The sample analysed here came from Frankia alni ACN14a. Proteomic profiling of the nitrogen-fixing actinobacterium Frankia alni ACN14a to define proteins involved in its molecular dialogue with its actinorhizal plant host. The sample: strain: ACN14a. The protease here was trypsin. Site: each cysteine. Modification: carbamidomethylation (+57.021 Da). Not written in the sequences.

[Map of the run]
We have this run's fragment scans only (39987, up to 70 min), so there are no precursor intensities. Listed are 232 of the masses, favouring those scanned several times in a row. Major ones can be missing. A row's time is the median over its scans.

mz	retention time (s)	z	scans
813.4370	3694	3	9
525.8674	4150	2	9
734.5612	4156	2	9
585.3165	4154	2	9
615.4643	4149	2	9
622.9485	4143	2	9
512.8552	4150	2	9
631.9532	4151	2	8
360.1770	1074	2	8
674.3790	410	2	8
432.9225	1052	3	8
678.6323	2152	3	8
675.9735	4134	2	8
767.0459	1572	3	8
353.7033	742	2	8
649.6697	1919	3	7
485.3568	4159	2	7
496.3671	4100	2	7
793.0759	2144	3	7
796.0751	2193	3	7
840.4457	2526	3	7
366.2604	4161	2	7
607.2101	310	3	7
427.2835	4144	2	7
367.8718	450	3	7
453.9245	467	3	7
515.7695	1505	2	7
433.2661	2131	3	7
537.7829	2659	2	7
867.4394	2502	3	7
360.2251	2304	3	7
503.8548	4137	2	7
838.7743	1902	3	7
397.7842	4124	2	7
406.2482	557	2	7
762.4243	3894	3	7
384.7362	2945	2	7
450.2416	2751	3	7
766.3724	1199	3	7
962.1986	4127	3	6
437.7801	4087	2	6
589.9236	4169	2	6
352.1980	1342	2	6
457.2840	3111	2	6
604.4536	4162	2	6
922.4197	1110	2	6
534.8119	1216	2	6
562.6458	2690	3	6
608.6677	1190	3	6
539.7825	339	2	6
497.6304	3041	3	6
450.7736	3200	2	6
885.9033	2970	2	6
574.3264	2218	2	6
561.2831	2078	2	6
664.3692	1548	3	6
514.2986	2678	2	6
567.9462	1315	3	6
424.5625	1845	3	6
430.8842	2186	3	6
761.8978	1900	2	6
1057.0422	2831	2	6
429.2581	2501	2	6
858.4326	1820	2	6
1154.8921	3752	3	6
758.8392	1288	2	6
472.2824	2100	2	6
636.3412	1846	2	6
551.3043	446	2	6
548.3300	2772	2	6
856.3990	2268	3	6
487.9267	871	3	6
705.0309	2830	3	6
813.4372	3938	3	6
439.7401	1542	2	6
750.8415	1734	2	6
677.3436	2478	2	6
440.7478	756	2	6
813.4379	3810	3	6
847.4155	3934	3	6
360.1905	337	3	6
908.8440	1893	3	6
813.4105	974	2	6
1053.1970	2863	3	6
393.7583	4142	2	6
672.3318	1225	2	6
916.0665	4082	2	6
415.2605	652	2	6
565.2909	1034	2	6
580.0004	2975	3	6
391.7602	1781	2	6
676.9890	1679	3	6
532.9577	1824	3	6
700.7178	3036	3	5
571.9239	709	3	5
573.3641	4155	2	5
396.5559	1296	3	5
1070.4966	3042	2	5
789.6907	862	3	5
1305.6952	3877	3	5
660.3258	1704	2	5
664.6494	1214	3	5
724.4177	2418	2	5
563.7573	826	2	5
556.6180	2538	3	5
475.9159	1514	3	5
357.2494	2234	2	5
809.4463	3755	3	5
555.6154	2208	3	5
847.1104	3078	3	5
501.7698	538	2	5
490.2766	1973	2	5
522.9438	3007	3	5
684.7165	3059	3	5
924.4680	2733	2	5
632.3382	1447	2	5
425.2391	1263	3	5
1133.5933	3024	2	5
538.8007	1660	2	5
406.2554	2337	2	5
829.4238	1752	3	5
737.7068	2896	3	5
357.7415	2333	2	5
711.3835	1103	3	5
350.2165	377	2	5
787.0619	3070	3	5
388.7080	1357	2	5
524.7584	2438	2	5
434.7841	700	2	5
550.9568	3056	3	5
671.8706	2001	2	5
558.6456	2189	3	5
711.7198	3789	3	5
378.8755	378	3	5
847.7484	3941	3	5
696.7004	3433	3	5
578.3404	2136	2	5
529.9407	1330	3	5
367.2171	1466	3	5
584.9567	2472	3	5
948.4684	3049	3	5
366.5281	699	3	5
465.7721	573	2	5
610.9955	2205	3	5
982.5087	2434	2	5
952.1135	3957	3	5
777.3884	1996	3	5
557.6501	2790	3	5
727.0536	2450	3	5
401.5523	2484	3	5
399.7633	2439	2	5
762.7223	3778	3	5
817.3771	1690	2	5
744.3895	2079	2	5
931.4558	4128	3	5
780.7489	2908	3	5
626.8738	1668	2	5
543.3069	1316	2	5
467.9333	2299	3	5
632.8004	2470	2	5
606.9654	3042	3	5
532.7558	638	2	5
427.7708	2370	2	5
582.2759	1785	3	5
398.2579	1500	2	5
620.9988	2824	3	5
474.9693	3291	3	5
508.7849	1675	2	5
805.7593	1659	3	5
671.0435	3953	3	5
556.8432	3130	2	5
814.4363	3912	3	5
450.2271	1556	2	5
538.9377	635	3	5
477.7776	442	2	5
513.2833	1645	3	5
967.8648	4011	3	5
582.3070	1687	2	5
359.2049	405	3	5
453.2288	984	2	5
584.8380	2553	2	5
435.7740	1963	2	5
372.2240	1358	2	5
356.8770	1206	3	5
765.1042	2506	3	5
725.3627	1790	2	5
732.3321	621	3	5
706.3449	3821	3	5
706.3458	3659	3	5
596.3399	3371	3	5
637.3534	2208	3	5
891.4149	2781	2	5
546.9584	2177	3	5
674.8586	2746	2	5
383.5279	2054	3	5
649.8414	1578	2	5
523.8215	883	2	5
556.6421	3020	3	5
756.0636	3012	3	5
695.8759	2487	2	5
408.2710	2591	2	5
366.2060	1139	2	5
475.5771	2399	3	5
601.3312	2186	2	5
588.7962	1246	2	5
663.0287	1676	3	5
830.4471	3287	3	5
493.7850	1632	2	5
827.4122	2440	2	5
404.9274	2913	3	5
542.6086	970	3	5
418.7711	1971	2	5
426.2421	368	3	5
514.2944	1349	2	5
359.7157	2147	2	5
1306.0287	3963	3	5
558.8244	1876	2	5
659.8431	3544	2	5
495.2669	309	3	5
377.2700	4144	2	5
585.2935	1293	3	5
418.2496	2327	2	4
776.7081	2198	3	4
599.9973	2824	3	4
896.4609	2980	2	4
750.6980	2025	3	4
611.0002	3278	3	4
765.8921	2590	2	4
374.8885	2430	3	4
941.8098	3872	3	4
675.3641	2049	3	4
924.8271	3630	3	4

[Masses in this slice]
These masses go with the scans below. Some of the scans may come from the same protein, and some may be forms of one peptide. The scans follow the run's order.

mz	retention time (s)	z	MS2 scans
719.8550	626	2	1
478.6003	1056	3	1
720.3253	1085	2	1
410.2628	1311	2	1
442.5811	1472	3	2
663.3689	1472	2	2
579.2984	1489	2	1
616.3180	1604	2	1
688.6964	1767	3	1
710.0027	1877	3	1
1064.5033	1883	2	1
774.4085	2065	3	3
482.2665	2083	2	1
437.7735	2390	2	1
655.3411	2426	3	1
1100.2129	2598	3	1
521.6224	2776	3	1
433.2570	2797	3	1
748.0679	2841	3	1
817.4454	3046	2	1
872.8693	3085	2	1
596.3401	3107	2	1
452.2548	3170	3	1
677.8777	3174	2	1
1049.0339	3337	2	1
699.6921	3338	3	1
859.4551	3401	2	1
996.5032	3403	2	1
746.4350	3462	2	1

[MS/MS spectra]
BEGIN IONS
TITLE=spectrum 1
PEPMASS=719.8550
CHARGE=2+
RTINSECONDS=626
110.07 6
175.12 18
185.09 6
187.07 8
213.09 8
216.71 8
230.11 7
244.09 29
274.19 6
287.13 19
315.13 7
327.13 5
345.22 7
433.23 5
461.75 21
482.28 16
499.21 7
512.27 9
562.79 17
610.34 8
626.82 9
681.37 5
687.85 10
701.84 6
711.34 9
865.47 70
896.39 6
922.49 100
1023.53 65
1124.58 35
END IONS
Peak annotations: 175.12 is y1 +R, 274.19 is y2 +V, 345.22 is y3 +A, 482.28 is y4 +H, 610.34 is y5 +Q, 681.37 is y6 +A, 865.47 is y8 +PS, 433.23 is y8 2+, 922.49 is y9 +G, 461.75 is y9 2+, 1023.53 is y10 +T, 512.27 is y10 2+, 1124.58 is y11 +T, 562.79 is y11 2+, 626.82 is y13 2+ +GA, 187.07 is b2 +GE, 244.09 is b3 +G, 315.13 is b4 +A, 499.21 is b6-H2O, 287.13 is a4, 711.34 is precursor-NH3 2+, 185.09 is int(PS), 230.11 is int(GAT), 110.07 is imm H
Best match: GEGATTGPSAQHAVR (confidence 99%)
From: NADH dehydrogenase (FRAAL6227, Q0RCH4)

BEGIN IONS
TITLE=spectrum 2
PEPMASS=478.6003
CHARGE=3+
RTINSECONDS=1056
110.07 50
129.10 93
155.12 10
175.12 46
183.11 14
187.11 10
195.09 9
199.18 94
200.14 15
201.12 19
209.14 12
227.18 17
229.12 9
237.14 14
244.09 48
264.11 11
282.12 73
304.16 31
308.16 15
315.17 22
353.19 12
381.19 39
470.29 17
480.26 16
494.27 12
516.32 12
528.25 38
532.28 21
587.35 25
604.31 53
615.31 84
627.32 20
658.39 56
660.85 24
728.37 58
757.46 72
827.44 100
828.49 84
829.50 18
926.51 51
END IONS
Peak annotations: 175.12 is y1 +R, 304.16 is y2 +E, 528.25 is y4 +SH, 627.32 is y5 +V, 728.37 is y6 +T, 827.44 is y7 +V, 926.51 is y8 +V, 532.28 is y9 2+ +H, 604.31 is y11 2+ +SG, 660.85 is y12 2+ +I, 227.18 is b2 +II, 199.18 is a2, 183.11 is int(IS-H2O), 187.11 is int(VS), 195.09 is int(GH), 201.12 is int(IS), 209.14 is int(HV-CO), 237.14 is int(HV), 264.11 is int(SGH-H2O), 282.12 is int(SGH), 381.19 is int(SGHV), 110.07 is imm H
Best match: IISGHVVTVSHER (confidence 99%)
From: NADH dehydrogenase (FRAAL6227, Q0RCH4)

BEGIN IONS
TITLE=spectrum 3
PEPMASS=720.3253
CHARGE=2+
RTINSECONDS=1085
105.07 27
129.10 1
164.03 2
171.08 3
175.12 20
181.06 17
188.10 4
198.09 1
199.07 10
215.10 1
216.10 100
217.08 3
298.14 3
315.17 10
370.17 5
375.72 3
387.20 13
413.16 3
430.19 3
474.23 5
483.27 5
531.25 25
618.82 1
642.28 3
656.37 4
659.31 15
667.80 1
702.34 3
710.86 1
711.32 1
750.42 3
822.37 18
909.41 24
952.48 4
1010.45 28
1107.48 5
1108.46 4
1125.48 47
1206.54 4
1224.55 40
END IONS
Peak annotations: 175.12 is y1 +R, 387.20 is y3 +PD, 474.23 is y4 +S, 531.25 is y5 +G, 659.31 is y6 +Q, 822.37 is y7 +Y, 1010.45 is y9 +TS, 1125.48 is y10 +D, 1224.55 is y11 +V, 216.10 is b2 +SQ, 315.17 is b3 +V, 430.19 is b4 +D, 370.17 is y3-NH3, 642.28 is y6-NH3, 1108.46 is y10-NH3, 1206.54 is y11-H2O, 667.80 is y12-H2O 2+, 198.09 is b2-H2O, 199.07 is b2-NH3, 298.14 is b3-NH3, 413.16 is b4-NH3, 188.10 is a2, 711.32 is precursor-H2O 2+, 215.10 is int(VD), 217.08 is int(DT)
Best match: SQVDTSYQGSPDR (confidence 99%)
From: SsuA/THI5-like domain-containing protein (FRAAL0148, Q0RUB6)

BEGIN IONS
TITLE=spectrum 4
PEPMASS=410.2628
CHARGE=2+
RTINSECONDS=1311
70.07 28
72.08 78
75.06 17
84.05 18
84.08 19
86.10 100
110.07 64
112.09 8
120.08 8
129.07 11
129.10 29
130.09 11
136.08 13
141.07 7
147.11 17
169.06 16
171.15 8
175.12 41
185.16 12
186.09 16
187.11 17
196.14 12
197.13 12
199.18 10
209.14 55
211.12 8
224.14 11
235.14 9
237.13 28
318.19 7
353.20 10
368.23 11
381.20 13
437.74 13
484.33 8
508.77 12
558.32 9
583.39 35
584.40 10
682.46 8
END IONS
Peak annotations: 175.12 is y1 +R, 484.33 is y4 +VPL, 583.39 is y5 +V, 682.46 is y6 +V, 237.13 is b2 +HV, 368.23 is y3-NH3, 318.19 is b3-H2O, 209.14 is a2, 197.13 is int(VP), 70.07 is imm P, 72.08 is imm V, 86.10 is imm L/I, 110.07 is imm H, 112.09 is imm R-NH3
Best match: HVVVPLR (confidence 99%)
From: NADH dehydrogenase (FRAAL6227, Q0RCH4)

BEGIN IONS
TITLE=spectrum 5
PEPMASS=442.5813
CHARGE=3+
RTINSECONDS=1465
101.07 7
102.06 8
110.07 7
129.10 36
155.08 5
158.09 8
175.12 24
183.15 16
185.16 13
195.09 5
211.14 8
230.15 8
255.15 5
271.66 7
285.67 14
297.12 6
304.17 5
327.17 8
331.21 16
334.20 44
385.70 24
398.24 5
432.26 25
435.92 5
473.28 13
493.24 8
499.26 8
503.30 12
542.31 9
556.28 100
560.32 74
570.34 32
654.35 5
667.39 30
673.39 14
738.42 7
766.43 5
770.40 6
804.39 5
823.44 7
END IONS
Peak annotations: 175.12 is y1 +R, 331.21 is y3 +GV, 432.26 is y4 +T, 503.30 is y5 +A, 560.32 is y6 +G, 673.39 is y7 +L, 499.26 is b4, 556.28 is b5 +G, 327.17 is b6 2+ +P, 766.43 is b7 +L, 823.44 is b8 +G, 158.09 is y1-NH3, 542.31 is y6-H2O, 271.66 is y6-H2O 2+, 738.42 is a7, 155.08 is int(GP), 183.15 is int(PL-CO), 211.14 is int(PL), 102.06 is imm E
Best match: NRVEGPLGATGVR (confidence 99%)
From: SsuA/THI5-like domain-containing protein (FRAAL0148, Q0RUB6)

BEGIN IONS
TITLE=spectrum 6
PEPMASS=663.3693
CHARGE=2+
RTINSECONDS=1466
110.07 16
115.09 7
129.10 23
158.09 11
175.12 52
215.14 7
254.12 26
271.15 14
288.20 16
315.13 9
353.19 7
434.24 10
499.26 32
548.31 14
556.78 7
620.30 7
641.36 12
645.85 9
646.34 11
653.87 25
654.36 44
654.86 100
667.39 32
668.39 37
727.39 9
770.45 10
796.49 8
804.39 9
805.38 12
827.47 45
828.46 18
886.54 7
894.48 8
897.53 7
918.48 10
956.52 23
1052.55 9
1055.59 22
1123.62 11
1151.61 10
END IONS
Peak annotations: 175.12 is y1 +R, 770.45 is y8, 827.47 is y9 +G, 956.52 is y10 +E, 1055.59 is y11 +V, 271.15 is b2 +NR, 499.26 is b4 +VE, 894.48 is b9, 1052.55 is b11 +TG, 1151.61 is b12 +V, 158.09 is y1-NH3, 254.12 is b2-NH3, 353.19 is b3-NH3, 1123.62 is a12, 654.36 is precursor-H2O 2+, 654.86 is precursor-NH3 2+
Best match: NRVEGPLGATGVR (confidence 99%)
From: SsuA/THI5-like domain-containing protein (FRAAL0148, Q0RUB6)

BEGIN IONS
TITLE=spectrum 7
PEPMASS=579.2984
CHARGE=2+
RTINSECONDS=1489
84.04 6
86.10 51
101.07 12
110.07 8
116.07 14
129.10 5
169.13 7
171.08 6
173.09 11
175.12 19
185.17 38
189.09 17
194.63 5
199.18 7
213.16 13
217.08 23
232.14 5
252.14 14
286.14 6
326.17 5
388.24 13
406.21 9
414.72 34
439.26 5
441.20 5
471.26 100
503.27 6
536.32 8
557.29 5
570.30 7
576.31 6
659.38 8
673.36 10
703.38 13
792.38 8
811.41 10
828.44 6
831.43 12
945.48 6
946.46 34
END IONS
Peak annotations: 175.12 is y1 +R, 232.14 is y2 +G, 388.24 is y3 +R, 503.27 is y4 +D, 414.72 is y7 2+ +PLD, 471.26 is y8 2+ +L, 217.08 is b2 +TD, 811.41 is y7-NH3, 406.21 is y7-NH3 2+, 189.09 is a2, 326.17 is int(DLP), 441.20 is int(PLDD), 86.10 is imm L/I
Best match: TDLPLDDRGR (confidence 99%)
From: NADH dehydrogenase (FRAAL6227, Q0RCH4)

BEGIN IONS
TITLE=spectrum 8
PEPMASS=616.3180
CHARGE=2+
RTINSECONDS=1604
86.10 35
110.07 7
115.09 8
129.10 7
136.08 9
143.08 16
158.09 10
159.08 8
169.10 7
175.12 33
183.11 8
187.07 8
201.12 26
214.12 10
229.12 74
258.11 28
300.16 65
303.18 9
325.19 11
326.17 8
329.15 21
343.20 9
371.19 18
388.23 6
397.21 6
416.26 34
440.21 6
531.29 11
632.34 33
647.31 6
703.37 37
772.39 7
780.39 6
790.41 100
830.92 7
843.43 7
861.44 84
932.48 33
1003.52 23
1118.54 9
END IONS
Peak annotations: 175.12 is y1 +R, 416.26 is y4 +AAV, 531.29 is y5 +D, 632.34 is y6 +T, 703.37 is y7 +A, 790.41 is y8 +S, 861.44 is y9 +A, 932.48 is y10 +A, 1003.52 is y11 +A, 1118.54 is y12 +D, 229.12 is b2 +LD, 300.16 is b3 +A, 371.19 is b4 +A, 158.09 is y1-NH3, 772.39 is y8-H2O, 843.43 is y9-H2O, 201.12 is a2, 343.20 is a4, 115.09 is int(AA-CO), 143.08 is int(AA), 159.08 is int(AS), 187.07 is int(DA), 214.12 is int(AAA), 258.11 is int(DAA), 329.15 is int(DAAA), 86.10 is imm L/I
Best match: LDAAASATDAAVR (confidence 99%)
From: NADH dehydrogenase (FRAAL6227, Q0RCH4)

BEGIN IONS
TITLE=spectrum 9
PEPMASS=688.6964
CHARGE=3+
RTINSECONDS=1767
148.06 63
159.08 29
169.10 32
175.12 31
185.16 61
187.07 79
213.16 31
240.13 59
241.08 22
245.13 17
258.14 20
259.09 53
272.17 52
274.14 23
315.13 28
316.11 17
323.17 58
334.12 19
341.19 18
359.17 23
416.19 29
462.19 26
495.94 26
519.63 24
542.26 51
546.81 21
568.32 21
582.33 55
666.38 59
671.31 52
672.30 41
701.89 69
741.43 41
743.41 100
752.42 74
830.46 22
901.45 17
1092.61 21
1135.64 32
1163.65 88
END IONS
Peak annotations: 148.06 is y1 +E, 334.12 is y3 +GE, 462.19 is y5 +GA, 159.08 is b2 +SA, 1092.61 is b11, 546.81 is b11 2+, 1163.65 is b12 +A, 582.33 is b12 2+, 666.38 is b14 2+ +PA, 701.89 is b15 2+ +A, 752.42 is b16 2+ +T, 830.46 is b18 2+ +VG, 259.09 is y2-H2O, 316.11 is y3-H2O, 341.19 is b4-NH3, 743.41 is b16-H2O 2+, 169.10 is int(PA), 187.07 is int(GE), 240.13 is int(APA), 258.14 is int(TVG), 315.13 is int(GAGE)
Best match: SAAKRPAPEAIAPAATVGAGEE (confidence 90%)
From: Large ribosomal subunit protein uL3 (rplC, Q0RRS1)

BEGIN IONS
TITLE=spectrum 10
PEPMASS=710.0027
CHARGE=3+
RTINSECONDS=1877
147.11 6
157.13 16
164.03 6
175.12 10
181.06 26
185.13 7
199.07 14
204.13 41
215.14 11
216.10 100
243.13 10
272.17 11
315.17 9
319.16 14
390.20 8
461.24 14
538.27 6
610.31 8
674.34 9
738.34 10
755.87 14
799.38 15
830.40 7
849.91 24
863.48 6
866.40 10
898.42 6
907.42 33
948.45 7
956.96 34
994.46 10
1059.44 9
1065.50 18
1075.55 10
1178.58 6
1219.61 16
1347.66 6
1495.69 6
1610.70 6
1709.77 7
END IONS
Compared with scan 3, this peptide measures about 688.35 Da heavier. Recurring here: scan 3's b2 and b3. Shifted by that mass: scan 3's y1 to 863.48 (y8 here), y3 to 1075.55 (y10 here), y5 to 1219.61 (y12 here), y6 to 1347.66 (y13 here).
Peak annotations: 147.11 is y1 +K, 204.13 is y2 +G, 319.16 is y3 +D, 390.20 is y4 +A, 461.24 is y5 +A, 863.48 is y8 +RFV, 1075.55 is y10 +PD, 1219.61 is y12 +GS, 610.31 is y12 2+, 1347.66 is y13 +Q, 674.34 is y13 2+, 755.87 is y14 2+ +Y, 799.38 is y15 2+ +S, 849.91 is y16 2+ +T, 907.42 is y17 2+ +D, 956.96 is y18 2+ +V, 216.10 is b2 +SQ, 315.17 is b3 +V, 898.42 is y17-H2O 2+, 948.45 is y18-NH3 2+, 199.07 is b2-NH3
Best match: SQVDTSYQGSPDRFVAADGK (confidence 99%)
From: SsuA/THI5-like domain-containing protein (FRAAL0148, Q0RUB6)
Apparently also in the isolation window: EIIAQQAEYAER (2+, m/z 710.86): 175.12 is y1, 243.13 is b2, 738.34 is y6, 866.40 is y7, 994.46 is y8, 1065.50 is y9, 1178.58 is y10

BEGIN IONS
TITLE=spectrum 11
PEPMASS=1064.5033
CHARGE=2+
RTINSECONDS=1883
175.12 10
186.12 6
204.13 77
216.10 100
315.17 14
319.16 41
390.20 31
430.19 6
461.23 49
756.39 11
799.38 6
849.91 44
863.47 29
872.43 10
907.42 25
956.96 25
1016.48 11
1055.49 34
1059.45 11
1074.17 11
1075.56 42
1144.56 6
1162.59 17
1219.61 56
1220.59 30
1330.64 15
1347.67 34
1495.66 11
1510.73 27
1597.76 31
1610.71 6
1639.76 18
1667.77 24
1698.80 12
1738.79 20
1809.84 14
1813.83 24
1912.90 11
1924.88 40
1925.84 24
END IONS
Same neutral mass as scan 10, in a different charge state and at about the same time. The peaks in common include scan 10's y8, y10, y12, y13, y15 2+, y16 2+, y17 2+ and y18 2+.
Peak annotations: 204.13 is y2 +GK, 319.16 is y3 +D, 390.20 is y4 +A, 461.23 is y5 +A, 863.47 is y8 +RFV, 1075.56 is y10 +PD, 1162.59 is y11 +S, 1219.61 is y12 +G, 1347.67 is y13 +Q, 1510.73 is y14 +Y, 1597.76 is y15 +S, 799.38 is y15 2+, 1698.80 is y16 +T, 849.91 is y16 2+, 1813.83 is y17 +D, 907.42 is y17 2+, 1912.90 is y18 +V, 956.96 is y18 2+, 216.10 is b2 +SQ, 315.17 is b3 +V, 430.19 is b4 +D, 1667.77 is b15, 1738.79 is b16 +A, 1809.84 is b17 +A, 1924.88 is b18 +D, 186.12 is y2-H2O, 1330.64 is y13-NH3, 1639.76 is a15, 1055.49 is precursor-H2O 2+
Best match: SQVDTSYQGSPDRFVAADGK (confidence 99%)
From: SsuA/THI5-like domain-containing protein (FRAAL0148, Q0RUB6)

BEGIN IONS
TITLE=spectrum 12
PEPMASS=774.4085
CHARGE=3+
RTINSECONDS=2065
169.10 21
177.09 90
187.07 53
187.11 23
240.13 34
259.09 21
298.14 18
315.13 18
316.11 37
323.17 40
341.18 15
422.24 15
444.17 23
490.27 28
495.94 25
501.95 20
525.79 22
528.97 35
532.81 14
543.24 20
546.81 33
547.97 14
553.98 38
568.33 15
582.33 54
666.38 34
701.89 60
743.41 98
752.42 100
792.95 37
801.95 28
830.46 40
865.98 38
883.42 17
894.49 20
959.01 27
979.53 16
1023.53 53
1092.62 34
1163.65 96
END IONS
Relative to scan 9, this peptide measures about 257.14 Da heavier. The peaks in common include scan 9's b11, b11 2+, b12, b12 2+, b14 2+, b15 2+, b16 2+ and b18 2+.
Peak annotations: 177.09 is y2 +SA, 979.53 is b10, 490.27 is b10 2+, 1092.62 is b11 +I, 546.81 is b11 2+, 1163.65 is b12 +A, 582.33 is b12 2+, 666.38 is b14 2+ +PA, 701.89 is b15 2+ +A, 752.42 is b16 2+ +T, 801.95 is b17 2+ +V, 830.46 is b18 2+ +G, 865.98 is b19 2+ +A, 894.49 is b20 2+ +G, 959.01 is b21 2+ +E, 1023.53 is b22 2+ +E, 341.18 is b4-NH3, 743.41 is b16-H2O 2+, 792.95 is b17-H2O 2+, 169.10 is int(PA), 187.07 is int(GE), 187.11 is int(VS), 240.13 is int(APA), 259.09 is int(EE), 298.14 is int(APE), 315.13 is int(GAGE), 316.11 is int(GEE)
Best match: SAAKRPAPEAIAPAATVGAGEEVSA (confidence 99%)
From: Large ribosomal subunit protein uL3 (rplC, Q0RRS1)

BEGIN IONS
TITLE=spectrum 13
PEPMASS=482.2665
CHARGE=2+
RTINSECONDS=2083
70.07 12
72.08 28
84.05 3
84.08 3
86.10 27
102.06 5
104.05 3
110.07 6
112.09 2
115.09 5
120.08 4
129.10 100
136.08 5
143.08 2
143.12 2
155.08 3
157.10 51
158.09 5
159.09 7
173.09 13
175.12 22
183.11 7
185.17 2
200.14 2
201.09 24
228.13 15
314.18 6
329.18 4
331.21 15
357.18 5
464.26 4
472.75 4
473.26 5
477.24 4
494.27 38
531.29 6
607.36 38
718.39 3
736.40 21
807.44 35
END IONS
Peak annotations: 175.12 is y1 +R, 331.21 is y3 +GV, 494.27 is y4 +Y, 607.36 is y5 +I, 736.40 is y6 +E, 807.44 is y7 +A, 157.10 is b2 +GV, 228.13 is b3 +A, 357.18 is b4 +E, 158.09 is y1-NH3, 477.24 is y4-NH3, 718.39 is y6-H2O, 129.10 is a2, 200.14 is a3, 329.18 is a4, 173.09 is int(AE-CO), 201.09 is int(AE), 72.08 is imm V, 84.05 is imm E-H2O, 86.10 is imm L/I, 102.06 is imm E, 112.09 is imm R-NH3, 136.08 is imm Y
Best match: GVAEIYGVR (confidence 99%)
From: NADH dehydrogenase (FRAAL6227, Q0RCH4)

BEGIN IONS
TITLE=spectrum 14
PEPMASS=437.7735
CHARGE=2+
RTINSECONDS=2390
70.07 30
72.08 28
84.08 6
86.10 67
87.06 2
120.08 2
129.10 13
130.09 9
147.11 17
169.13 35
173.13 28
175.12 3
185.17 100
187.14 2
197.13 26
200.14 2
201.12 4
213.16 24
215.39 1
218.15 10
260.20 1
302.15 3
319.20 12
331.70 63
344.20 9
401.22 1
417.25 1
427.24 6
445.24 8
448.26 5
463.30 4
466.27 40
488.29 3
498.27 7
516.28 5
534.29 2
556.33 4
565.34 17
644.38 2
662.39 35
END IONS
Peak annotations: 147.11 is y1 +K, 218.15 is y2 +A, 319.20 is y3 +T, 466.27 is y4 +F, 565.34 is y5 +V, 662.39 is y6 +P, 331.70 is y6 2+, 213.16 is b2 +LV, 129.10 is y1-H2O, 130.09 is y1-NH3, 200.14 is y2-H2O, 201.12 is y2-NH3, 448.26 is y4-H2O, 644.38 is y6-H2O, 185.17 is a2, 169.13 is int(VP-CO), 197.13 is int(VP), 344.20 is int(PVF), 445.24 is int(PVFT), 516.28 is int(PVFTA), 70.07 is imm P, 72.08 is imm V, 84.08 is imm K-NH3, 86.10 is imm L/I, 120.08 is imm F
Best match: LVPVFTAK (confidence 99%)
From: SsuA/THI5-like domain-containing protein (FRAAL0148, Q0RUB6)

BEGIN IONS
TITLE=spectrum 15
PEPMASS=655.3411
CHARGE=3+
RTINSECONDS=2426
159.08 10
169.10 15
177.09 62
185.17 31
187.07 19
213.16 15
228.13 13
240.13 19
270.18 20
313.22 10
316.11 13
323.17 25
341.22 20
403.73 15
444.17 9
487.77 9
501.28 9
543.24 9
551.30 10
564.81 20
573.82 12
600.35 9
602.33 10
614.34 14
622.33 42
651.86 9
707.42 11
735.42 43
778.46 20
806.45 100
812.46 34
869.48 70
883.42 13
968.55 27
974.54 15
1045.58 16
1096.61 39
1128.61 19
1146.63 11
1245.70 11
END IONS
Against scan 12, this peptide measures about 357.20 Da lighter. Shared peaks include scan 12's y2. Shifted by that mass, divided by the ion's charge: that scan's b10 to 622.33 (b6 here), b11 to 735.42 (b7 here), b12 to 806.45 (b8 here), b12 2+ to 403.73 (b8 2+ here), b14 2+ to 487.77 (b10 2+ here).
Peak annotations: 177.09 is y2 +SA, 551.30 is b5, 622.33 is b6 +A, 735.42 is b7 +I, 806.45 is b8 +A, 403.73 is b8 2+, 974.54 is b10 +PA, 487.77 is b10 2+, 1045.58 is b11 +A, 1146.63 is b12 +T, 573.82 is b12 2+, 1245.70 is b13 +V, 651.86 is b14 2+ +G, 159.08 is y2-H2O, 1128.61 is b12-H2O, 564.81 is b12-H2O 2+, 614.34 is b13-H2O 2+, 707.42 is a7, 778.46 is a8, 169.10 is int(PA), 187.07 is int(GE), 228.13 is int(VGA), 240.13 is int(APA), 316.11 is int(GEE)
Best match: RPAPEAIAPAATVGAGEEVSA (confidence 99%)
From: Large ribosomal subunit protein uL3 (rplC, Q0RRS1)
Apparently also in the isolation window: LVGAVGPLTGTPAR (2+, m/z 654.89): 213.16 is b2, 270.18 is b3, 341.22 is b4, 501.28 is y5, 602.33 is y6, 812.46 is y8, 869.48 is y9, 968.55 is y10, 1096.61 is y12

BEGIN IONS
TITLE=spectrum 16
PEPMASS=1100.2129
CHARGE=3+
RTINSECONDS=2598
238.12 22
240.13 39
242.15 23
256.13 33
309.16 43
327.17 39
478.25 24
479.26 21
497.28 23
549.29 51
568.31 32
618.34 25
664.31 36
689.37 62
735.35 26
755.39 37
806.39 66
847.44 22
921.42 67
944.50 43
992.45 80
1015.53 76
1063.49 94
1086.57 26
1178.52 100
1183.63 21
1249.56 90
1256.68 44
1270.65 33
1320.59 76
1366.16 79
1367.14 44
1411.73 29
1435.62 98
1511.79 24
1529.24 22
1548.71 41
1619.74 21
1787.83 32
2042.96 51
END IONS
Peak annotations: 478.25 is y4, 549.29 is y5 +A, 664.31 is y6 +D, 735.35 is y7 +A, 806.39 is y8 +A, 921.42 is y9 +D, 992.45 is y10 +A, 1063.49 is y11 +A, 1178.52 is y12 +D, 1249.56 is y13 +A, 1320.59 is y14 +A, 1435.62 is y15 +D, 1548.71 is y16 +I, 1619.74 is y17 +A, 1787.83 is y19 +PA, 2042.96 is y22 +PGT, 1366.16 is y30 2+, 1529.24 is y34 2+, 242.15 is b3 +VAA, 497.28 is b6 +PAS, 568.31 is b7 +A, 1256.68 is b15, 1511.79 is b18 +PGT, 479.26 is b6-H2O, 238.12 is int(PAS-H2O), 240.13 is int(AAP), 256.13 is int(PAS), 327.17 is int(APAS)
Best match: VAAPASAPAAGIHAAPGTPAAIDAADAADAADATTEK (confidence 99%)
From: NADH dehydrogenase (FRAAL6227, Q0RCH4)

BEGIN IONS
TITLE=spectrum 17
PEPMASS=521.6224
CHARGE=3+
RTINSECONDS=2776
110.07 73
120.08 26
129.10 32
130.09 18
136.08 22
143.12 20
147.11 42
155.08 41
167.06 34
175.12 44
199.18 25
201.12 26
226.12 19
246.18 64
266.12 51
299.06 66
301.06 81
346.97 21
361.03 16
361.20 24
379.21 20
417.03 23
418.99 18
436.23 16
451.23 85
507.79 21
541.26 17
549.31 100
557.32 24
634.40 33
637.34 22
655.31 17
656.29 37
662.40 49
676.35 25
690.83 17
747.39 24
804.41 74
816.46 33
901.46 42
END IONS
Peak annotations: 147.11 is y1 +K, 246.18 is y2 +V, 676.35 is y6, 747.39 is y7 +A, 804.41 is y8 +G, 901.46 is y9 +P, 451.23 is y9 2+, 266.12 is b2 +HQ, 379.21 is b3 +L, 549.31 is b5 +LG, 662.40 is b6 +I, 129.10 is y1-H2O, 130.09 is y1-NH3, 634.40 is a6, 155.08 is int(PG), 201.12 is int(SL), 226.12 is int(PGA), 541.26 is int(PGASLD), 110.07 is imm H
Best match: HQLLGIPGASLDDVK (confidence 98%)
From: Prephenate dehydratase (pheA, Q0RG47)

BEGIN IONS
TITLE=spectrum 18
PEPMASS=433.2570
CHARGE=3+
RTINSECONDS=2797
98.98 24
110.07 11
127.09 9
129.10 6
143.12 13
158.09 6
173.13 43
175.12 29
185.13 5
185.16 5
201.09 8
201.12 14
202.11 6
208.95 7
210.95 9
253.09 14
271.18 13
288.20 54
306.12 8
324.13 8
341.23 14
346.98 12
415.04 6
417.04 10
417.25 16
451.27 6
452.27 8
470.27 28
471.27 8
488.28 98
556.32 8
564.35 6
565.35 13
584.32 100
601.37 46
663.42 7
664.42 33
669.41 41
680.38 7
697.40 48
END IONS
Peak annotations: 175.12 is y1 +R, 288.20 is y2 +L, 417.25 is y3 +E, 488.28 is y4 +A, 601.37 is y5 +L, 341.23 is b3 +RLA, 470.27 is b4 +E, 584.32 is b5 +N, 697.40 is b6 +L, 158.09 is y1-NH3, 271.18 is y2-NH3, 127.09 is b2-NH3 2+, 680.38 is b6-NH3, 556.32 is a5, 669.41 is a6, 185.13 is int(LA), 201.09 is int(AE)
Best match: RLAENLLAELR (confidence 99%)
From: NADH dehydrogenase (FRAAL6227, Q0RCH4)

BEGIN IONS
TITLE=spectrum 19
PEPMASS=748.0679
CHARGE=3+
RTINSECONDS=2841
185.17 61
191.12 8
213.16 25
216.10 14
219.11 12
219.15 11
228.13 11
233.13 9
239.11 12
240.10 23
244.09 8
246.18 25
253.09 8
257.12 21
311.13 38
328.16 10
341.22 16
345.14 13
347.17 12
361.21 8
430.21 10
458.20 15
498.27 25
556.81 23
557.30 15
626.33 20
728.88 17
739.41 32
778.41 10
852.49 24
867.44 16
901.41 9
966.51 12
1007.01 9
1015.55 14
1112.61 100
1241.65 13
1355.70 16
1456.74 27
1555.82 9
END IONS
Peak annotations: 246.18 is y2 +VK, 361.21 is y3 +D, 498.27 is y4 +H, 626.33 is y5 +Q, 739.41 is y6 +L, 852.49 is y7 +L, 1015.55 is y8 +Y, 1112.61 is y9 +P, 556.81 is y9 2+, 1241.65 is y10 +E, 1355.70 is y11 +N, 1456.74 is y12 +T, 728.88 is y12 2+, 1555.82 is y13 +V, 778.41 is y13 2+, 213.16 is b2 +IV, 341.22 is b3 +Q, 1007.01 is y17-NH3 2+, 185.17 is a2, 191.12 is int(AF-CO), 216.10 is int(TN), 219.11 is int(AF), 228.13 is int(VQ), 244.09 is int(NE), 253.09 is int(HD), 257.12 is int(QQ), 345.14 is int(TNE), 347.17 is int(QAF)
Best match: IVQQAFVTNEPYLLQHDVK (confidence 99%)
From: SsuA/THI5-like domain-containing protein (FRAAL0148, Q0RUB6)

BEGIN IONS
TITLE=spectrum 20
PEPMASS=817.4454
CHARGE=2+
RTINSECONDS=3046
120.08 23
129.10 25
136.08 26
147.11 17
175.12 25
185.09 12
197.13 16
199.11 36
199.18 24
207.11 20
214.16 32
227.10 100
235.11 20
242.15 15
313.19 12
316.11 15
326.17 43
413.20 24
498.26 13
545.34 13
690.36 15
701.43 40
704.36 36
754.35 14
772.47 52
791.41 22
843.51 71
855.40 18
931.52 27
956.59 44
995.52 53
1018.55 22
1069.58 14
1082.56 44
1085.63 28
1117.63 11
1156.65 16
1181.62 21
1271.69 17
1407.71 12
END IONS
Peak annotations: 147.11 is y1 +K, 995.52 is y9, 498.26 is y9 2+, 1082.56 is y10 +S, 1181.62 is y11 +V, 704.36 is y13 2+ +PE, 129.10 is y1-H2O, 931.52 is y9-CH4SO, 1018.55 is y10-CH4SO, 1117.63 is y11-CH4SO, 199.18 is a2, 326.17 is int(PEV), 413.20 is int(PEVS), 136.08 is imm Y
Best match: ILPEVSPAM[Oxidation]GLYTVK (confidence 90%)
From: NADH dehydrogenase (FRAAL6227, Q0RCH4)

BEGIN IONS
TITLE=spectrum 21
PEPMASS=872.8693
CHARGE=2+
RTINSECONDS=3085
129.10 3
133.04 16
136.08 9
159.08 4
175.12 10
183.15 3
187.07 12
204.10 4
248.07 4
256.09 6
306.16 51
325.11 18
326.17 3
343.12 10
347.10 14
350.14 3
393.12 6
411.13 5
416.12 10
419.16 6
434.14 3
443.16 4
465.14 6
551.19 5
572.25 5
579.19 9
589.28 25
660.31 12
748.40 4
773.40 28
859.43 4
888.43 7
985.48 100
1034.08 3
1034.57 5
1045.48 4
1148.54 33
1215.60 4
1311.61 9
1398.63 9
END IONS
Peak annotations: 175.12 is y1 +R, 306.16 is y2 +M, 589.28 is y5 +PAD, 660.31 is y6 +A, 773.40 is y7 +L, 888.43 is y8 +D, 985.48 is y9 +P, 1148.54 is y10 +Y, 1311.61 is y11 +Y, 1398.63 is y12 +S, 187.07 is b2 +DA, 347.10 is b3 +C, 434.14 is b4 +S, 572.25 is y5-NH3, 416.12 is b4-H2O, 579.19 is b5-H2O, 159.08 is a2, 248.07 is int(CS), 326.17 is int(PDL), 133.04 is imm C(cam), 136.08 is imm Y
Best match: DACSYYPDLAPADMR (confidence 99%)
From: NADH dehydrogenase (FRAAL6227, Q0RCH4)

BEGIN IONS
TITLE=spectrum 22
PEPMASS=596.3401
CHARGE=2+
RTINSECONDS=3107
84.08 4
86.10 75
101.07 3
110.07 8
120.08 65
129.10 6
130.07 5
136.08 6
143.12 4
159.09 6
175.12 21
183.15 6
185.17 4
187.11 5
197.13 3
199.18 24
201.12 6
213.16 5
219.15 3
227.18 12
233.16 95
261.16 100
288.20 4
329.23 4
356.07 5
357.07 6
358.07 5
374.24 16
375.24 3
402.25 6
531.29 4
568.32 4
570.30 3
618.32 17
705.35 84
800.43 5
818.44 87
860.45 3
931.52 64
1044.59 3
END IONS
Peak annotations: 175.12 is y1 +R, 288.20 is y2 +L, 402.25 is y3 +N, 531.29 is y4 +E, 618.32 is y5 +S, 705.35 is y6 +S, 818.44 is y7 +L, 931.52 is y8 +I, 261.16 is b2 +FL, 374.24 is b3 +I, 800.43 is y7-H2O, 233.16 is a2, 199.18 is int(LI-CO), 201.12 is int(LS), 227.18 is int(LI), 86.10 is imm L/I, 120.08 is imm F
Best match: FLILSSENLR (confidence 99%)
From: Prephenate dehydratase (pheA, Q0RG47)

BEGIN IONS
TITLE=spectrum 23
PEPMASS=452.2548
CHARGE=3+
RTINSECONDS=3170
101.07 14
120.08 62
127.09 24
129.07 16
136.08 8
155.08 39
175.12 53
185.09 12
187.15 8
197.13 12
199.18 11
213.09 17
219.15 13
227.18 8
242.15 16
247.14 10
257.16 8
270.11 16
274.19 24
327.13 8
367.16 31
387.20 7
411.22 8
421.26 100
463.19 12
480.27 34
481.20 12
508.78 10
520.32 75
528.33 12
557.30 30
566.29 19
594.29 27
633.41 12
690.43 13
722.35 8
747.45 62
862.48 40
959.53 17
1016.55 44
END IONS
Peak annotations: 175.12 is y1 +R, 274.19 is y2 +V, 421.26 is y3 +F, 520.32 is y4 +V, 633.41 is y5 +L, 690.43 is y6 +G, 747.45 is y7 +G, 862.48 is y8 +D, 959.53 is y9 +P, 480.27 is y9 2+, 1016.55 is y10 +G, 508.78 is y10 2+, 557.30 is y11 2+ +P, 129.07 is b2 +GA, 242.15 is b3 +I, 722.35 is b9, 257.16 is y2-NH3, 101.07 is a2, 127.09 is int(PG-CO), 155.08 is int(PG), 185.09 is int(PD-CO), 213.09 is int(PD), 219.15 is int(VF-CO), 247.14 is int(VF), 270.11 is int(GPD), 327.13 is int(GPDG), 367.16 is int(PGPD), 481.20 is int(PGPDGG), 120.08 is imm F
Best match: GAIPGPDGGLVFVR (confidence 99%)
From: Large ribosomal subunit protein uL3 (rplC, Q0RRS1)

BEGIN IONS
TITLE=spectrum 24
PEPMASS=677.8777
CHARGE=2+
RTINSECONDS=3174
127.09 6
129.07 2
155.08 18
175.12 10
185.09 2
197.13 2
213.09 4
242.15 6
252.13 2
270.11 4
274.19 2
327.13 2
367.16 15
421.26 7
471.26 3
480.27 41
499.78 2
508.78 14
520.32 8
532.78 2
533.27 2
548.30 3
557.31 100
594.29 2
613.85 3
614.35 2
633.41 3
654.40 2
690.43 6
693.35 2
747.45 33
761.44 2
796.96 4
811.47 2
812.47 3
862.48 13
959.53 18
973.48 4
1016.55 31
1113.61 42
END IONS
Same neutral mass as scan 23, in a different charge state and at about the same time. The peaks in common include scan 23's y6, y7, y8, y9, y9 2+, y10, y10 2+ and y11 2+.
Peak annotations: 175.12 is y1 +R, 274.19 is y2 +V, 421.26 is y3 +F, 520.32 is y4 +V, 633.41 is y5 +L, 690.43 is y6 +G, 747.45 is y7 +G, 862.48 is y8 +D, 959.53 is y9 +P, 480.27 is y9 2+, 1016.55 is y10 +G, 508.78 is y10 2+, 1113.61 is y11 +P, 557.31 is y11 2+, 613.85 is y12 2+ +I, 129.07 is b2 +GA, 242.15 is b3 +I, 471.26 is y9-H2O 2+, 499.78 is y10-H2O 2+, 548.30 is y11-H2O 2+, 127.09 is int(PG-CO), 155.08 is int(PG), 185.09 is int(PD-CO), 213.09 is int(PD), 252.13 is int(PGP), 270.11 is int(GPD), 327.13 is int(GPDG), 367.16 is int(PGPD)
Best match: GAIPGPDGGLVFVR (confidence 99%)
From: Large ribosomal subunit protein uL3 (rplC, Q0RRS1)

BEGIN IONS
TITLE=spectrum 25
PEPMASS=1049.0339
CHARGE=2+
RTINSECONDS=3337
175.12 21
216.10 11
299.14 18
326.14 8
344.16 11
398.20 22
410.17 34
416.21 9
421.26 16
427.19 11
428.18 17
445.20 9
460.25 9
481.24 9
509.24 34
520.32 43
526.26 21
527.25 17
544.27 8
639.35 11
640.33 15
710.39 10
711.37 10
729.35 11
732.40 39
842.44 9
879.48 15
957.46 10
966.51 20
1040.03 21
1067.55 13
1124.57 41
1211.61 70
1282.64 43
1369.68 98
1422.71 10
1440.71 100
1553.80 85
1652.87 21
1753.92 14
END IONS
Peak annotations: 175.12 is y1 +R, 421.26 is y3 +FV, 520.32 is y4 +V, 732.40 is y6 +PD, 879.48 is y7 +F, 966.51 is y8 +S, 1067.55 is y9 +T, 1124.57 is y10 +G, 1211.61 is y11 +S, 1282.64 is y12 +A, 1369.68 is y13 +S, 1440.71 is y14 +A, 1553.80 is y15 +L, 1652.87 is y16 +V, 1753.92 is y17 +T, 216.10 is b2 +QS, 344.16 is b4 +GA, 445.20 is b5 +T, 544.27 is b6 +V, 1422.71 is y14-H2O, 326.14 is b4-H2O, 427.19 is b5-H2O, 428.18 is b5-NH3, 526.26 is b6-H2O, 527.25 is b6-NH3, 639.35 is b7-H2O, 640.33 is b7-NH3, 710.39 is b8-H2O, 711.37 is b8-NH3, 1040.03 is precursor-H2O 2+
Best match: QSGATVLASASGTSFPDVFVR (confidence 99%)
From: SsuA/THI5-like domain-containing protein (FRAAL0148, Q0RUB6)

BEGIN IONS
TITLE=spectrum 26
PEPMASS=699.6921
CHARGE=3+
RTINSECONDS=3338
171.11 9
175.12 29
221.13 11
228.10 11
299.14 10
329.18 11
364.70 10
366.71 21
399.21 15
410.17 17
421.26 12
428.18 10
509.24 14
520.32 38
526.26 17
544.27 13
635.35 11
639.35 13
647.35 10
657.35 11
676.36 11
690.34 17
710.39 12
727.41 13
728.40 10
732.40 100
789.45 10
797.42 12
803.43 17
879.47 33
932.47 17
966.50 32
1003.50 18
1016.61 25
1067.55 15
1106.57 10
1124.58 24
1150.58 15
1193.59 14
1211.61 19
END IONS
The same neutral mass as scan 25, in a different charge state and at about the same time. The peaks in common include scan 25's y3, y4, y6, y7, y8, y9, y10 and y11.
Peak annotations: 175.12 is y1 +R, 421.26 is y3 +FV, 520.32 is y4 +V, 635.35 is y5 +D, 732.40 is y6 +P, 366.71 is y6 2+, 879.47 is y7 +F, 966.50 is y8 +S, 1067.55 is y9 +T, 1124.58 is y10 +G, 1211.61 is y11 +S, 544.27 is b6, 657.35 is b7 +L, 1106.57 is y10-H2O, 1193.59 is y11-H2O, 428.18 is b5-NH3, 526.26 is b6-H2O, 639.35 is b7-H2O, 710.39 is b8-H2O, 797.42 is b9-H2O, 329.18 is int(GATV)
Best match: QSGATVLASASGTSFPDVFVR (confidence 99%)
From: SsuA/THI5-like domain-containing protein (FRAAL0148, Q0RUB6)
Apparently also in the isolation window: FTFAELTDEVAR (2+, m/z 699.85): 690.34 is y6, 803.43 is y7, 932.47 is y8, 1003.50 is y9, 1150.58 is y10

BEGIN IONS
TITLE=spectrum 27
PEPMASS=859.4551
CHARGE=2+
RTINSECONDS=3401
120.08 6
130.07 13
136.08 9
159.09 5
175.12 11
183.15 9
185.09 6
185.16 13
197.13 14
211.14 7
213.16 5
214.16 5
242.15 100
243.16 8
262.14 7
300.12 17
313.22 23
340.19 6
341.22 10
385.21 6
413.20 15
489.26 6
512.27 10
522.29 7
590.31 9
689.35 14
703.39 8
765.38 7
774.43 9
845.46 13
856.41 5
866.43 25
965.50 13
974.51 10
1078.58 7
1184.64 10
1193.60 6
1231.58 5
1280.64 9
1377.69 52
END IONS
Peak annotations: 262.14 is y2 +DK, 522.29 is y4 +FL, 765.38 is y6 +NE, 866.43 is y7 +T, 965.50 is y8 +V, 1078.58 is y9 +L, 1193.60 is y10 +D, 1280.64 is y11 +S, 1377.69 is y12 +P, 689.35 is y12 2+, 242.15 is b3 +AGL, 341.22 is b4 +V, 214.16 is a3, 313.22 is a4, 185.09 is int(PS), 197.13 is int(VP), 300.12 is int(PSD), 413.20 is int(PSDL), 512.27 is int(PSDLV), 120.08 is imm F
Best match: AGLVPSDLVTNEFLDK (confidence 99%)
From: SsuA/THI5-like domain-containing protein (FRAAL0148, Q0RUB6)
Apparently also in the isolation window: LVQGEAGSETSYGDPLEAALTWQR (3+, m/z 860.09): 175.12 is y1, 213.16 is b2, 489.26 is y3, 590.31 is y4, 703.39 is y5, 774.43 is y6, 845.46 is y7, 974.51 is y8, 1184.64 is y10

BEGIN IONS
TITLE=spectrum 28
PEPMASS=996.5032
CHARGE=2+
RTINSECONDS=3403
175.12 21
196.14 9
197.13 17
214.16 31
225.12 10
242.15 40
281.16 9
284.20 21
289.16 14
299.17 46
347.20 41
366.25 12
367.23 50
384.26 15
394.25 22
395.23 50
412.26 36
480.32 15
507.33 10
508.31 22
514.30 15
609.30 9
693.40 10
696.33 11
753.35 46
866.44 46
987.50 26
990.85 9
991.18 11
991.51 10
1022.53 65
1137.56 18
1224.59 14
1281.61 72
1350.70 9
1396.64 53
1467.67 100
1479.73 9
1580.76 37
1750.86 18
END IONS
Peak annotations: 175.12 is y1 +R, 347.20 is y3 +TA, 609.30 is y5 +FD, 696.33 is y6 +S, 753.35 is y7 +G, 866.44 is y8 +L, 1022.53 is y10 +GV, 1137.56 is y11 +D, 1224.59 is y12 +S, 1281.61 is y13 +G, 1396.64 is y14 +D, 1467.67 is y15 +A, 1580.76 is y16 +I, 1750.86 is y18 +GL, 242.15 is b2 +QL, 299.17 is b3 +G, 412.26 is b4 +L, 225.12 is b2-NH3, 281.16 is b3-H2O, 394.25 is b4-H2O, 395.23 is b4-NH3, 507.33 is b5-H2O, 508.31 is b5-NH3, 693.40 is b7-H2O, 214.16 is a2, 384.26 is a4, 987.50 is precursor-H2O 2+, 284.20 is int(LGL)
Best match: QLGLIADGSDGVLGSFDTAR (confidence 99%)
From: SsuA/THI5-like domain-containing protein (FRAAL0148, Q0RUB6)

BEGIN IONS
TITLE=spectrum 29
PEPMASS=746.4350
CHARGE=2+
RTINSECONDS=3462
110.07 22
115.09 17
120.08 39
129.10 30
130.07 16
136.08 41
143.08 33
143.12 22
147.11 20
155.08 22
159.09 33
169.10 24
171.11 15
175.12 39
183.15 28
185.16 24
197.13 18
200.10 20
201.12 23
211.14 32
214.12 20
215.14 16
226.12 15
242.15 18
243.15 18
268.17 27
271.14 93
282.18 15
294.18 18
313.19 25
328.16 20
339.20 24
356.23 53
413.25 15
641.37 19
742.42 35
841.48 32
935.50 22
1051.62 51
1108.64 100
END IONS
Peak annotations: 147.11 is y1 +K, 294.18 is y2 +F, 641.37 is y5 +TFV, 742.42 is y6 +T, 841.48 is y7 +V, 1051.62 is y9 +PI, 1108.64 is y10 +G, 143.08 is b2 +AA, 214.12 is b3 +A, 271.14 is b4 +G, 129.10 is y1-H2O, 115.09 is a2, 243.15 is a4, 143.12 is int(GI-CO), 155.08 is int(GP), 171.11 is int(GI), 183.15 is int(PI-CO), 200.10 is int(AAG), 201.12 is int(VT), 211.14 is int(PI), 242.15 is int(AGI), 268.17 is int(IGP), 313.19 is int(AAGI), 120.08 is imm F
Best match: AAAGIGPIVTTFVFK (confidence 99%)
From: Prephenate dehydratase (pheA, Q0RG47)

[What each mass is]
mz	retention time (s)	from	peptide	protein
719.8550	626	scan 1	GEGATTGPSAQHAVR	NADH dehydrogenase (Q0RCH4)
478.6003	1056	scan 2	IISGHVVTVSHER	NADH dehydrogenase (Q0RCH4)
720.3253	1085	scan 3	SQVDTSYQGSPDR	SsuA/THI5-like domain-containing protein (Q0RUB6)
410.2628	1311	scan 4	HVVVPLR	NADH dehydrogenase (Q0RCH4)
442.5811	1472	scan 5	NRVEGPLGATGVR	SsuA/THI5-like domain-containing protein (Q0RUB6)
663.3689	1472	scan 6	NRVEGPLGATGVR	SsuA/THI5-like domain-containing protein (Q0RUB6)
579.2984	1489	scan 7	TDLPLDDRGR	NADH dehydrogenase (Q0RCH4)
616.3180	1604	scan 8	LDAAASATDAAVR	NADH dehydrogenase (Q0RCH4)
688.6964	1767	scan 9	SAAKRPAPEAIAPAATVGAGEE	rplC
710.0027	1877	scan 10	SQVDTSYQGSPDRFVAADGK	SsuA/THI5-like domain-containing protein (Q0RUB6)
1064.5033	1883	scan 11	SQVDTSYQGSPDRFVAADGK	SsuA/THI5-like domain-containing protein (Q0RUB6)
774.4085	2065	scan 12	SAAKRPAPEAIAPAATVGAGEEVSA	rplC
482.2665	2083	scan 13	GVAEIYGVR	NADH dehydrogenase (Q0RCH4)
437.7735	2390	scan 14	LVPVFTAK	SsuA/THI5-like domain-containing protein (Q0RUB6)
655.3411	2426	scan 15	RPAPEAIAPAATVGAGEEVSA	rplC
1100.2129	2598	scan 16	VAAPASAPAAGIHAAPGTPAAIDAADAADAADATTEK	NADH dehydrogenase (Q0RCH4)
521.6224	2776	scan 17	HQLLGIPGASLDDVK	pheA
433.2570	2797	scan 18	RLAENLLAELR	NADH dehydrogenase (Q0RCH4)
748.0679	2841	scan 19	IVQQAFVTNEPYLLQHDVK	SsuA/THI5-like domain-containing protein (Q0RUB6)
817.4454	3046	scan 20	ILPEVSPAM[Oxidation]GLYTVK	NADH dehydrogenase (Q0RCH4)
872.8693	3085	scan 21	DACSYYPDLAPADMR	NADH dehydrogenase (Q0RCH4)
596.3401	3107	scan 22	FLILSSENLR	pheA
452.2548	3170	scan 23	GAIPGPDGGLVFVR	rplC
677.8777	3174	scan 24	GAIPGPDGGLVFVR	rplC
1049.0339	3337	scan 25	QSGATVLASASGTSFPDVFVR	SsuA/THI5-like domain-containing protein (Q0RUB6)
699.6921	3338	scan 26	QSGATVLASASGTSFPDVFVR	SsuA/THI5-like domain-containing protein (Q0RUB6)
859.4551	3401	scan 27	AGLVPSDLVTNEFLDK	SsuA/THI5-like domain-containing protein (Q0RUB6)
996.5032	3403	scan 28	QLGLIADGSDGVLGSFDTAR	SsuA/THI5-like domain-containing protein (Q0RUB6)
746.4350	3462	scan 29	AAAGIGPIVTTFVFK	pheA

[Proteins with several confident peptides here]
- Scans 1, 2, 4, 7, 8, 13, 16, 18, 20 and 21: 10 peptides of NADH dehydrogenase (FRAAL6227, Q0RCH4). These scans cover residues 63-69, 77-89, 149-161, 189-203, 213-227, 278-287, 317-331, 335-345, 368-376 and 433-469 of its 509 residues.
- Scans 3, 5, 6, 10, 11, 14, 19, 25, 26, 27 and 28: 8 peptides of SsuA/THI5-like domain-containing protein (FRAAL0148, Q0RUB6). These scans cover residues 56-68, 143-163, 170-208, 297-316, 324-331 and 337-352 of its 357 residues.
- Scans 9, 12, 15, 23 and 24: 4 peptides of Large ribosomal subunit protein uL3 (rplC, Q0RRS1). These scans cover residues 196-234 of its 234 residues.
- Scans 17, 22 and 29: 3 peptides of Prephenate dehydratase (pheA, Q0RG47). These scans cover residues 87-101 and 176-200 of its 288 residues.